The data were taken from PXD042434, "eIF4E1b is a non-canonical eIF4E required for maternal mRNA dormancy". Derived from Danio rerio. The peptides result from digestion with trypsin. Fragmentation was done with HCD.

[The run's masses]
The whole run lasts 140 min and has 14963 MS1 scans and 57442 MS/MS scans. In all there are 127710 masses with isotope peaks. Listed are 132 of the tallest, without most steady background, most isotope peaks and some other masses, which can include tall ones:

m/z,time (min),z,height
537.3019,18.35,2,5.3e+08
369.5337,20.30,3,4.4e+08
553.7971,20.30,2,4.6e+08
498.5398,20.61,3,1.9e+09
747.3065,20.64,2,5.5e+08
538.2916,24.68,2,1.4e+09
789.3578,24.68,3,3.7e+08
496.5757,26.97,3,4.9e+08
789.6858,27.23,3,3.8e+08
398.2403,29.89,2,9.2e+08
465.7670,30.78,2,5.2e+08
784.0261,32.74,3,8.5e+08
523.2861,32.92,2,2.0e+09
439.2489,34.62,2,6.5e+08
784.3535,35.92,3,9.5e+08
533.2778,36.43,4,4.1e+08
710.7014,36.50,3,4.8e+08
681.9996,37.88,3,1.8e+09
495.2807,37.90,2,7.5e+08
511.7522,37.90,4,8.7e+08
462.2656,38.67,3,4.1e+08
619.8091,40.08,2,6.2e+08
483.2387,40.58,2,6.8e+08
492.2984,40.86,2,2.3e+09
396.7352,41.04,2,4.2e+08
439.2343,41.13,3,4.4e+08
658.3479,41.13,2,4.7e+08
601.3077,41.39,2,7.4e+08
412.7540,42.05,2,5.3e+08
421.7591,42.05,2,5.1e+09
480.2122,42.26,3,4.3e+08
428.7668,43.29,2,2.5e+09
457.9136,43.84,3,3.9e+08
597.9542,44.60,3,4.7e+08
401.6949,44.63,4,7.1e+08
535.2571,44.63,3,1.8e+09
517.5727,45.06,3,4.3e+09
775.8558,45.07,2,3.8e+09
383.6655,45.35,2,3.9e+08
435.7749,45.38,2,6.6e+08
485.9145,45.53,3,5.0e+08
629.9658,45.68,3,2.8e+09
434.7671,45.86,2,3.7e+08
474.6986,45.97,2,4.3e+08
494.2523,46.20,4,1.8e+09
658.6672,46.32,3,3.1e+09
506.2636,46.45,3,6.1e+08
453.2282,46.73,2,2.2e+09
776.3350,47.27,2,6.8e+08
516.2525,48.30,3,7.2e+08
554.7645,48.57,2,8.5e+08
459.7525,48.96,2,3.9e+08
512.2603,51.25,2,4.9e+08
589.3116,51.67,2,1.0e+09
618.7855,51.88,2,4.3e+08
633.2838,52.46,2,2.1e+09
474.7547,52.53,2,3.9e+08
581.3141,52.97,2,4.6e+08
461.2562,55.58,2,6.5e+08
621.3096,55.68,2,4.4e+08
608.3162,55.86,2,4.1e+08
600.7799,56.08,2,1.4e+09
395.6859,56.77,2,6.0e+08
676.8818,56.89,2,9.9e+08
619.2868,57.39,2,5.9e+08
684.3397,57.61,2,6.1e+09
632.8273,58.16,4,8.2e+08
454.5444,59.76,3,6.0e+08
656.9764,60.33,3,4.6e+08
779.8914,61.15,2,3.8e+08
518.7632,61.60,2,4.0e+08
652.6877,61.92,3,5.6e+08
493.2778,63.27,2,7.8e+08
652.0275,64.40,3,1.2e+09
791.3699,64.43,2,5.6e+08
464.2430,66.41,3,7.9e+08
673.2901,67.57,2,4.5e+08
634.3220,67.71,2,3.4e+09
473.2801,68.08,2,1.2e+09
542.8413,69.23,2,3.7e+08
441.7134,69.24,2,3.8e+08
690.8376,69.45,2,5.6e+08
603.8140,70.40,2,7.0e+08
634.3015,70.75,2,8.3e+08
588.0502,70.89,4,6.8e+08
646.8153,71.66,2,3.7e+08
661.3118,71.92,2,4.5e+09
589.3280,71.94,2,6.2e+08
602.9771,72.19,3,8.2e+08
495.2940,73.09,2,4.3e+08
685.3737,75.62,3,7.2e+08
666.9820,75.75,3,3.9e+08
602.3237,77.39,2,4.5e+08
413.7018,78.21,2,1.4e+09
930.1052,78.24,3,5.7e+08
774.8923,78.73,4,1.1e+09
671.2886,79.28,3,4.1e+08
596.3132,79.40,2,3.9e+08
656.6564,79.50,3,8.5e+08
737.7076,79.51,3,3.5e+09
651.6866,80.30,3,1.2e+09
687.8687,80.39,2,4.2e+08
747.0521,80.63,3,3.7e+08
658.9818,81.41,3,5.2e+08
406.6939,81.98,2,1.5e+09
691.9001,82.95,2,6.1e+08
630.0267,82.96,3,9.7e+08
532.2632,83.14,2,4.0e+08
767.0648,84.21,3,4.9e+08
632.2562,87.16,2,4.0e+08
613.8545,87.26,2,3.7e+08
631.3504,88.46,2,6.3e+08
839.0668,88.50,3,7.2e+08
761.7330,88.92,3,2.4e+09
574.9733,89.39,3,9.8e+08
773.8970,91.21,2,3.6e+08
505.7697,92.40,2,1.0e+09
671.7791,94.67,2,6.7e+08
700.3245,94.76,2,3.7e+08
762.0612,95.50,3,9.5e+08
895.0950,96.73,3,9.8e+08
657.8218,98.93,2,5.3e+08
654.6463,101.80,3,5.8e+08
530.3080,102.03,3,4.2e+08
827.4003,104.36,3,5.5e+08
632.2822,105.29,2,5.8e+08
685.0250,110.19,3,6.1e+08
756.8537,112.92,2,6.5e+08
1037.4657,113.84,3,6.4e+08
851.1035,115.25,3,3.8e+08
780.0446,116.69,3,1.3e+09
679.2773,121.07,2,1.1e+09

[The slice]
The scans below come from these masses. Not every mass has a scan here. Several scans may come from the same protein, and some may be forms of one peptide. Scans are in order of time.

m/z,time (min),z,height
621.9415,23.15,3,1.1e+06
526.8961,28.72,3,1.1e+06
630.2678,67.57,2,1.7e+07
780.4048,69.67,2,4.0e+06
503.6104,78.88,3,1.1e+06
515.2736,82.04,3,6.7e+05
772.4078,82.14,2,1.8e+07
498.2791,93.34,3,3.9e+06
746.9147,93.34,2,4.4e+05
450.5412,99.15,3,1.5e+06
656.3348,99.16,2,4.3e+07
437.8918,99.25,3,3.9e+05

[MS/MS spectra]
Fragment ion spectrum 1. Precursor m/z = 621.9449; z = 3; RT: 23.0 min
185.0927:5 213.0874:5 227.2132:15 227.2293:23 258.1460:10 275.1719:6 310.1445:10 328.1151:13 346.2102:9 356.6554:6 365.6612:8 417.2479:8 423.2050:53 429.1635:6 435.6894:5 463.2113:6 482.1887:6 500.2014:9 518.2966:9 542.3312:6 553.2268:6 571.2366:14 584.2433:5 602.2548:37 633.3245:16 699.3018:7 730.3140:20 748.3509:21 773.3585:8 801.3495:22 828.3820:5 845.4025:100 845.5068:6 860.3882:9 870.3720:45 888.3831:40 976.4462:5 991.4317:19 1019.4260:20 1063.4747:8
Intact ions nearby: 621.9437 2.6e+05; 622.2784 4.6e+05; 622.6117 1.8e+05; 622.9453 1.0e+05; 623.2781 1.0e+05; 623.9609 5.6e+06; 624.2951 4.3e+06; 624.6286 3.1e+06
ID: ERNSDQASMPDDTAAQK - 0.99
Annotated peaks:
| m/z | ion |
|---|---|
| 185.0927 | int PD-CO |
| 213.0874 | int PD |
| 258.1460 | y2-NH3 |
| 275.1719 | y2 |
| 328.1151 | int PDD |
| 346.2102 | y3 |
| 356.6554 | b6-H2O²⁺ |
| 365.6612 | b6²⁺ |
| 417.2479 | y4 |
| 423.2050 | y8²⁺ |
| 429.1635 | int PDDT |
| 435.6894 | b8-H2O²⁺ |
| 500.2014 | int PDDTA |
| 518.2966 | y5 |
| 571.2366 | int PDDTAA |
| 584.2433 | b5-H2O |
| 602.2548 | b5 |
| 633.3245 | y6 |
| 730.3140 | b6 |
| 748.3509 | y7 |
| 773.3585 | a7 |
| 801.3495 | b7 |
| 828.3820 | y8-NH3 |
| 845.4025 | y8 |
| 860.3882 | a8 |
| 870.3720 | b8-H2O |
| 888.3831 | b8 |
| 976.4462 | y9 |
| 991.4317 | a9 |
| 1019.4260 | b9 |
| 1063.4747 | y10 |

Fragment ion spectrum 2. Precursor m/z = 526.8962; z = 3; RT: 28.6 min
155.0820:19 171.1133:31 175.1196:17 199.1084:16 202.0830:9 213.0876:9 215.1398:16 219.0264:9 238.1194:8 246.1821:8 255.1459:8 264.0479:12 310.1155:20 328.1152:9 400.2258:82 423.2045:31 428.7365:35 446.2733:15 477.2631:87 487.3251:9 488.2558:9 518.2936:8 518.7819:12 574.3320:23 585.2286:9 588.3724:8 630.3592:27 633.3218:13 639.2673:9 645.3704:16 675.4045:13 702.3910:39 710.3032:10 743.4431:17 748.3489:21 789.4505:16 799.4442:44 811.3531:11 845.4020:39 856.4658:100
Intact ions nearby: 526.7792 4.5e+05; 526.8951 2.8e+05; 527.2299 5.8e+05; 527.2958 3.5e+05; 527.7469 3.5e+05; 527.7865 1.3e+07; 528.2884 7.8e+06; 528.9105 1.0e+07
Relative to scan 1, this peptide measures about 285.15 Da lighter. Shared peaks include that scan's y5, y6, y7, y8 and y8²⁺.
ID: NSDQASMPDDTAAQK - 0.90
Annotated peaks:
| m/z | ion |
|---|---|
| 202.0830 | b2 |
| 328.1152 | int PDD |
| 423.2045 | y8²⁺ |
| 518.2936 | y5 |
| 585.2286 | b6-H2O |
| 633.3218 | y6 |
| 748.3489 | y7 |
| 845.4020 | y8 |
Probably mixed in: TPGPGAQSALR [z=2] - y1 175.1196, b2 199.1084, y4 446.2733, y5 574.3320, y6 645.3704, y7 702.3910, y8 799.4442, y9 856.4658

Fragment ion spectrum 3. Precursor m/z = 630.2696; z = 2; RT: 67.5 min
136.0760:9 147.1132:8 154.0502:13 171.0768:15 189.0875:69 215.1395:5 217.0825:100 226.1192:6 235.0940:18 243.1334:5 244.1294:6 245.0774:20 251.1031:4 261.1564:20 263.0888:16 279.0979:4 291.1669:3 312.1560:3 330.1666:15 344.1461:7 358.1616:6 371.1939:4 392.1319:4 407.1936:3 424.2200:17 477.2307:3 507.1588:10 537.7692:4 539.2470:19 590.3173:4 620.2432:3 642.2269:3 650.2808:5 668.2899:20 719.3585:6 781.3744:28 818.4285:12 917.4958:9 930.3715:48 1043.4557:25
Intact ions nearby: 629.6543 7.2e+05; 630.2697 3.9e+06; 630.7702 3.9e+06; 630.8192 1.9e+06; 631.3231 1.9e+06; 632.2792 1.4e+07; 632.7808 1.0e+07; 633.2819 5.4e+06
ID: SELC[+45.9877]LEDYNK - 0.90
Annotated peaks:
| m/z | ion |
|---|---|
| 136.0760 | imm(Y) |
| 147.1132 | y1 |
| 189.0875 | a2 |
| 215.1395 | int EL-CO |
| 217.0825 | b2 |
| 235.0940 | int LC[+45.9877]-CO |
| 243.1334 | int EL |
| 244.1294 | y2-NH3 |
| 245.0774 | int ED |
| 251.1031 | int DY-CO |
| 261.1564 | y2 |
| 263.0888 | int LC[+45.9877] |
| 279.0979 | int DY |
| 312.1560 | b3-H2O |
| 330.1666 | b3 |
| 358.1616 | int LED |
| 392.1319 | int ELC[+45.9877] |
| 407.1936 | y3-NH3 |
| 424.2200 | y3 |
| 507.1588 | int C[+45.9877]LED |
| 539.2470 | y4 |
| 650.2808 | y5-H2O |
| 668.2899 | y5 |
| 781.3744 | y6 |
| 930.3715 | y7 |
| 1043.4557 | y8 |

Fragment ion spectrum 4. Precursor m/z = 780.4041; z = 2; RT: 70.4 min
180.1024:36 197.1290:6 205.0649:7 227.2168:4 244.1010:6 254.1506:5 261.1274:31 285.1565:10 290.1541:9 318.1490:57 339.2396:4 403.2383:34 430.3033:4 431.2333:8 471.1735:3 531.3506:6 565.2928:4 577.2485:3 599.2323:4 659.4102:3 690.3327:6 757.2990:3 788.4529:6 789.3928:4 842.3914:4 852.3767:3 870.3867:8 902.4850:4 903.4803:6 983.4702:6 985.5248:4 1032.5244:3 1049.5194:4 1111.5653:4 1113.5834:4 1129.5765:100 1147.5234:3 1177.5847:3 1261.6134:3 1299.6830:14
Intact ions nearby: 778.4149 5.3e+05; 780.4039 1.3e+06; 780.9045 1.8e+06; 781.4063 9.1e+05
ID: IM[+15.9949]GIPEDEQTGLLK - 0.99
Annotated peaks:
| m/z | ion |
|---|---|
| 197.1290 | b2-CH4SO |
| 205.0649 | int M[+15.9949]G |
| 254.1506 | b3-CH4SO |
| 261.1274 | b2 |
| 290.1541 | a3 |
| 318.1490 | b3 |
| 403.2383 | a4 |
| 430.3033 | y4 |
| 431.2333 | b4 |
| 471.1735 | int PEDE |
| 531.3506 | y5 |
| 565.2928 | y10²⁺ |
| 599.2323 | int PEDEQ |
| 659.4102 | y6 |
| 788.4529 | y7 |
| 903.4803 | y8 |
| 1032.5244 | y9 |
| 1111.5653 | y10-H2O |
| 1129.5765 | y10 |
| 1299.6830 | y12 |

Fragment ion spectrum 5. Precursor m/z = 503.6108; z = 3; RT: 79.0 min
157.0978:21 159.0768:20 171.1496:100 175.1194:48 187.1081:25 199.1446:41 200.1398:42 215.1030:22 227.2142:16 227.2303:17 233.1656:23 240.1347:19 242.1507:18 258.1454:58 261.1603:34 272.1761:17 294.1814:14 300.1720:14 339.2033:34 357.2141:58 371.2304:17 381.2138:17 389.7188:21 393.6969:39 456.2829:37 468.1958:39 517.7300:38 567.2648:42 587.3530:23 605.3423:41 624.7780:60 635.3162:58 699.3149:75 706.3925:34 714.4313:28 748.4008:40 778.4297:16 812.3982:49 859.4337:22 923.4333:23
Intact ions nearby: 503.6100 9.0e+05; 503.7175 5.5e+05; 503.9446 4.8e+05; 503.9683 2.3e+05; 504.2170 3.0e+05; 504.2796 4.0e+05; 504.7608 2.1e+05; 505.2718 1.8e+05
ID: VVSAVLQLGNM[+15.9949]SFK - 0.99
Annotated peaks:
| m/z | ion |
|---|---|
| 171.1496 | a2 |
| 199.1446 | b2 |
| 240.1347 | int VSA-H2O |
| 258.1454 | int VSA |
| 294.1814 | y2 |
| 339.2033 | b4-H2O |
| 357.2141 | b4 |
| 371.2304 | int SAVL |
| 381.2138 | y3 |
| 456.2829 | b5 |
| 635.3162 | y6-CH4SO |
| 699.3149 | y6 |
| 748.4008 | y7-CH4SO |
| 812.3982 | y7 |
| 923.4333 | y8-NH3 |

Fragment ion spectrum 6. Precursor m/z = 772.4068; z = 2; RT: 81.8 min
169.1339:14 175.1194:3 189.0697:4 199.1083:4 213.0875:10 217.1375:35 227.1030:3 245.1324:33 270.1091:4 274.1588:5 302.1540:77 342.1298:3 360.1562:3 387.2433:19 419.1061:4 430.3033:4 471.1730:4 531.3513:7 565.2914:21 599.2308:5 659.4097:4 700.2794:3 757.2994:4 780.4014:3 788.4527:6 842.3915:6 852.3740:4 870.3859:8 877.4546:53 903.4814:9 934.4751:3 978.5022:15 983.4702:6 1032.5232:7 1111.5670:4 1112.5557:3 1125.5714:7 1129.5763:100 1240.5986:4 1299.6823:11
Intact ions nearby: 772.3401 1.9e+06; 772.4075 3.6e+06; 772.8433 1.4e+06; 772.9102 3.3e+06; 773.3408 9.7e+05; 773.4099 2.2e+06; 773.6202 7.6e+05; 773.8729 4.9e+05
Compared with scan 4, this peptide measures about 15.99 Da lighter. Shared peaks include scan 4's y5, y6, y7, y8, y9, y10, y10²⁺ and y12. Moved by the same mass: that scan's b2 to 245.1324, b3 to 302.1540.
ID: IMGIPEDEQTGLLK - 0.99
Annotated peaks:
| m/z | ion |
|---|---|
| 189.0697 | int MG |
| 199.1083 | int PE-CO |
| 217.1375 | a2 |
| 227.1030 | int PE |
| 245.1324 | b2 |
| 274.1588 | a3 |
| 302.1540 | b3 |
| 342.1298 | int PED |
| 430.3033 | y4 |
| 471.1730 | int PEDE |
| 531.3513 | y5 |
| 565.2914 | y10²⁺ |
| 599.2308 | int PEDEQ |
| 659.4097 | y6 |
| 700.2794 | int PEDEQT |
| 788.4527 | y7 |
| 903.4814 | y8 |
| 1032.5232 | y9 |
| 1111.5670 | y10-H2O |
| 1112.5557 | y10-NH3 |
| 1129.5763 | y10 |
| 1299.6823 | y12 |

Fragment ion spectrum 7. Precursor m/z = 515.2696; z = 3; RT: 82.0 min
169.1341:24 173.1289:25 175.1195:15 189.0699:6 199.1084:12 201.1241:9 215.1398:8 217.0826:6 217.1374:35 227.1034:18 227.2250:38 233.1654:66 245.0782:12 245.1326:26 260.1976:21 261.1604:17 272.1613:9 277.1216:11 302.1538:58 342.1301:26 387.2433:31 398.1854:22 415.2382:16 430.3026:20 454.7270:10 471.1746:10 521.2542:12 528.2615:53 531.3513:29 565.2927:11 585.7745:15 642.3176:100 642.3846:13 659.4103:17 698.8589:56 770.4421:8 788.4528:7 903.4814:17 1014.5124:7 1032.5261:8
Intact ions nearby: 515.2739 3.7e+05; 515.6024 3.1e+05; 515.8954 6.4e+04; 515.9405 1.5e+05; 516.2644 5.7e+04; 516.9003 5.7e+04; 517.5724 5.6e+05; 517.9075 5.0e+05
Same neutral mass as scan 6, in a different charge state and at about the same time. Recurring here: scan 6's b3, y4, y5, y6, y7, y8, y9 and y10²⁺.
ID: IMGIPEDEQTGLLK - 0.90
Annotated peaks:
| m/z | ion |
|---|---|
| 217.1374 | a2 |
| 245.1326 | b2 |
| 260.1976 | y2 |
| 272.1613 | int TGL |
| 302.1538 | b3 |
| 342.1301 | int PED |
| 387.2433 | a4 |
| 415.2382 | b4 |
| 430.3026 | y4 |
| 471.1746 | int PEDE |
| 531.3513 | y5 |
| 565.2927 | y10²⁺ |
| 642.3846 | y6-NH3 |
| 659.4103 | y6 |
| 770.4421 | y7-H2O |
| 788.4528 | y7 |
| 903.4814 | y8 |
| 1014.5124 | y9-H2O |
| 1032.5261 | y9 |

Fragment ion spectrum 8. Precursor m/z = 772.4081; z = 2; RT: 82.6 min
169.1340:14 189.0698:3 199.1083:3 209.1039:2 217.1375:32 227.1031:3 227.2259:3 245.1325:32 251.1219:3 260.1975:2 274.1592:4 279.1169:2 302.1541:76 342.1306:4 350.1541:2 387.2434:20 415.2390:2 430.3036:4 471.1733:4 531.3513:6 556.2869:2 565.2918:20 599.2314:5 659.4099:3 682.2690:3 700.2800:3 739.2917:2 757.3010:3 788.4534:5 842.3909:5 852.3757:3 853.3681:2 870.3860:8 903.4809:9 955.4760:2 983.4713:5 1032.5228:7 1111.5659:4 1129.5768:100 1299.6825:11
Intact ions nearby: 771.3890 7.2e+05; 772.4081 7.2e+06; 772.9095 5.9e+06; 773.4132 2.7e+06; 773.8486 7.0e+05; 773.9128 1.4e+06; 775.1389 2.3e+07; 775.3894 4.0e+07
Same precursor as scan 6. The peaks in common include that scan's y5, y6, y7, y8, y9, y10, y10²⁺ and y12.
ID: IMGIPEDEQTGLLK - 0.99
Annotated peaks:
| m/z | ion |
|---|---|
| 189.0698 | int MG |
| 199.1083 | int PE-CO |
| 217.1375 | a2 |
| 227.1031 | int PE |
| 245.1325 | b2 |
| 260.1975 | y2 |
| 274.1592 | a3 |
| 302.1541 | b3 |
| 342.1306 | int PED |
| 387.2434 | a4 |
| 415.2390 | b4 |
| 430.3036 | y4 |
| 471.1733 | int PEDE |
| 531.3513 | y5 |
| 556.2869 | y10-H2O²⁺ |
| 565.2918 | y10²⁺ |
| 599.2314 | int PEDEQ |
| 659.4099 | y6 |
| 700.2800 | int PEDEQT |
| 788.4534 | y7 |
| 903.4809 | y8 |
| 1032.5228 | y9 |
| 1111.5659 | y10-H2O |
| 1129.5768 | y10 |
| 1299.6825 | y12 |

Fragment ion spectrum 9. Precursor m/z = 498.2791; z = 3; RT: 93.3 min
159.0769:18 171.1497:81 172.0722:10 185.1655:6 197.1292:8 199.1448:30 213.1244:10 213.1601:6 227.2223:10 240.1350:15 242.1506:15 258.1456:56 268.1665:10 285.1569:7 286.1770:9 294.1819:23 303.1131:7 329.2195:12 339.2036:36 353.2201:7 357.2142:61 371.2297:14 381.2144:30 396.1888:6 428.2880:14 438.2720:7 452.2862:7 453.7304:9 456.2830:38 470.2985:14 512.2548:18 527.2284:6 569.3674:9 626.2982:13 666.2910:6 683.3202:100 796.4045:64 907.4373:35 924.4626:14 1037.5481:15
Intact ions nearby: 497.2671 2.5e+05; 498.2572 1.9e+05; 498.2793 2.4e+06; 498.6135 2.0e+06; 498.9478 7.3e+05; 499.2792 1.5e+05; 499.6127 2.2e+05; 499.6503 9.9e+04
Compared with scan 5, this peptide measures about 16.00 Da lighter. Shared peaks include scan 5's b2, b4, b5, y2 and y3. Shifted by that mass: that scan's y6 to 683.3202, y7 to 796.4045.
ID: VVSAVLQLGNMSFK - 0.99
Annotated peaks:
| m/z | ion |
|---|---|
| 159.0769 | int SA |
| 171.1497 | a2 |
| 172.0722 | int GN |
| 185.1655 | int VL-CO |
| 199.1448 | b2 |
| 213.1601 | int VL |
| 240.1350 | int VSA-H2O |
| 242.1506 | int LQ |
| 258.1456 | int VSA |
| 268.1665 | b3-H2O |
| 285.1569 | int LGN |
| 286.1770 | b3 |
| 294.1819 | y2 |
| 303.1131 | int GNM |
| 329.2195 | a4 |
| 339.2036 | b4-H2O |
| 357.2142 | b4 |
| 371.2297 | int SAVL |
| 381.2144 | y3 |
| 428.2880 | a5 |
| 438.2720 | b5-H2O |
| 453.7304 | y8-H2O²⁺ |
| 456.2830 | b5 |
| 512.2548 | y4 |
| 569.3674 | b6 |
| 626.2982 | y5 |
| 666.2910 | y6-NH3 |
| 683.3202 | y6 |
| 796.4045 | y7 |
| 907.4373 | y8-NH3 |
| 924.4626 | y8 |
| 1037.5481 | y9 |

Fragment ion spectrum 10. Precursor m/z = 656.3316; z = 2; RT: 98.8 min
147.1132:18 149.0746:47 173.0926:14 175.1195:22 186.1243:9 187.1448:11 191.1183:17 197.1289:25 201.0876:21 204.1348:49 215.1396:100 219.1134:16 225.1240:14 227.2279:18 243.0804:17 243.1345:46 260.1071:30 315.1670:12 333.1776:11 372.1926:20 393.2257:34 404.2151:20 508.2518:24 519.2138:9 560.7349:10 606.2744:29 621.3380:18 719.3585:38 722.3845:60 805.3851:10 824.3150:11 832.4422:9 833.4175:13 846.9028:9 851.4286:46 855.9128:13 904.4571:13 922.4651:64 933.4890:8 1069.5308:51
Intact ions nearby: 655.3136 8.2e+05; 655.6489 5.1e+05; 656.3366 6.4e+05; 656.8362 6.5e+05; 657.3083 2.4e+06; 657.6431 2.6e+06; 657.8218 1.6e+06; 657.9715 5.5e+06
ID: ELFAETIDAFR - 0.99
Annotated peaks:
| m/z | ion |
|---|---|
| 173.0926 | int AE-CO |
| 175.1195 | y1 |
| 191.1183 | int FA-CO |
| 201.0876 | int AE |
| 215.1396 | a2 |
| 219.1134 | int FA |
| 225.1240 | b2-H2O |
| 243.1345 | b2 |
| 372.1926 | b3-H2O |
| 393.2257 | y3 |
| 508.2518 | y4 |
| 621.3380 | y5 |
| 722.3845 | y6 |
| 833.4175 | y7-H2O |
| 851.4286 | y7 |
| 904.4571 | y8-H2O |
| 922.4651 | y8 |
| 1069.5308 | y9 |
Probably mixed in: M[+15.9949]QAELDNVNTLLSDAEGK [z=3] - y1 147.1132, y2 204.1348, y3 333.1776, y4 404.2151, y6 606.2744, y7 719.3585, y8 832.4422, y9 933.4890

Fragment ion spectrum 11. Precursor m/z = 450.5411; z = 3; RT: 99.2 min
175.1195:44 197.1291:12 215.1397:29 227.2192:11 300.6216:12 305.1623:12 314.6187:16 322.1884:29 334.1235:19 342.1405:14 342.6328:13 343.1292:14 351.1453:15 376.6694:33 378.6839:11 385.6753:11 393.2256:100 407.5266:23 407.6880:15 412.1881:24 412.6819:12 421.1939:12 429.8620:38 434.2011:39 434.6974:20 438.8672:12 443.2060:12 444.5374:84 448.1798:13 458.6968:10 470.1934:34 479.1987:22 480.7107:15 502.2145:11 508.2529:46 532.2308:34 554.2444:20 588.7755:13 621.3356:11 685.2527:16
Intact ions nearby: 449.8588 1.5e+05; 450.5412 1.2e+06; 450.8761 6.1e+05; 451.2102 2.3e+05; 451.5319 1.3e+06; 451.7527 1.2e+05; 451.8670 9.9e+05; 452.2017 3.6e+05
Against scan 10, the neutral mass is about 37.95 Da heavier. Recurring here: that scan's y1, y3, y4 and y5.
ID: ELFAETIDAFR + a calcium ion in place of two protons (+37.947 Da) (site open) - 0.90
Annotated peaks:
| m/z | ion |
|---|---|
| 175.1195 | y1 |
| 215.1397 | a2 |
| 305.1623 | y2-NH3 |
| 322.1884 | y2 |
| 393.2256 | y3 |
| 407.5266 | y10³⁺ |
| 444.5374 | p-H2O³⁺ |
| 480.7107 | y8²⁺ |
| 508.2529 | y4 |
| 554.2444 | y9²⁺ |
| 621.3356 | y5 |

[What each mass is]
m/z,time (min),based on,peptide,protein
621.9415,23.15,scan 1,ERNSDQASMPDDTAAQK,myh9a
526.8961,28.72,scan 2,NSDQASMPDDTAAQK,myh9a
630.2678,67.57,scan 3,SELC[+45.9877]LEDYNK,myh9a
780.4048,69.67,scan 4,IM[+15.9949]GIPEDEQTGLLK,myh9a
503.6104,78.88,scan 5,VVSAVLQLGNM[+15.9949]SFK,myh9a
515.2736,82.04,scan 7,IMGIPEDEQTGLLK,myh9a
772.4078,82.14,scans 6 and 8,IMGIPEDEQTGLLK,myh9a
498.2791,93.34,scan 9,VVSAVLQLGNMSFK,myh9a
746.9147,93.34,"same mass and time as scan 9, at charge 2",VVSAVLQLGNMSFK,myh9a
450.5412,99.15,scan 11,"ELFAETIDAFR plus a calcium ion in place of two protons (+37.947 Da), site not determined",myh9a
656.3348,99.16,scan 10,ELFAETIDAFR,myh9a
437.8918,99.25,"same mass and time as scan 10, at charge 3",ELFAETIDAFR,myh9a

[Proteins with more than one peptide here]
- Scans 1, 2, 3, 4, 5, 6, 7, 8, 9, 10 and 11: 6 peptides of Myosin-9a isoform X1 (myh9a, A0A8M2BD16). These scans cover residues 295-304, 322-360 and 362-378 of its 1961 residues.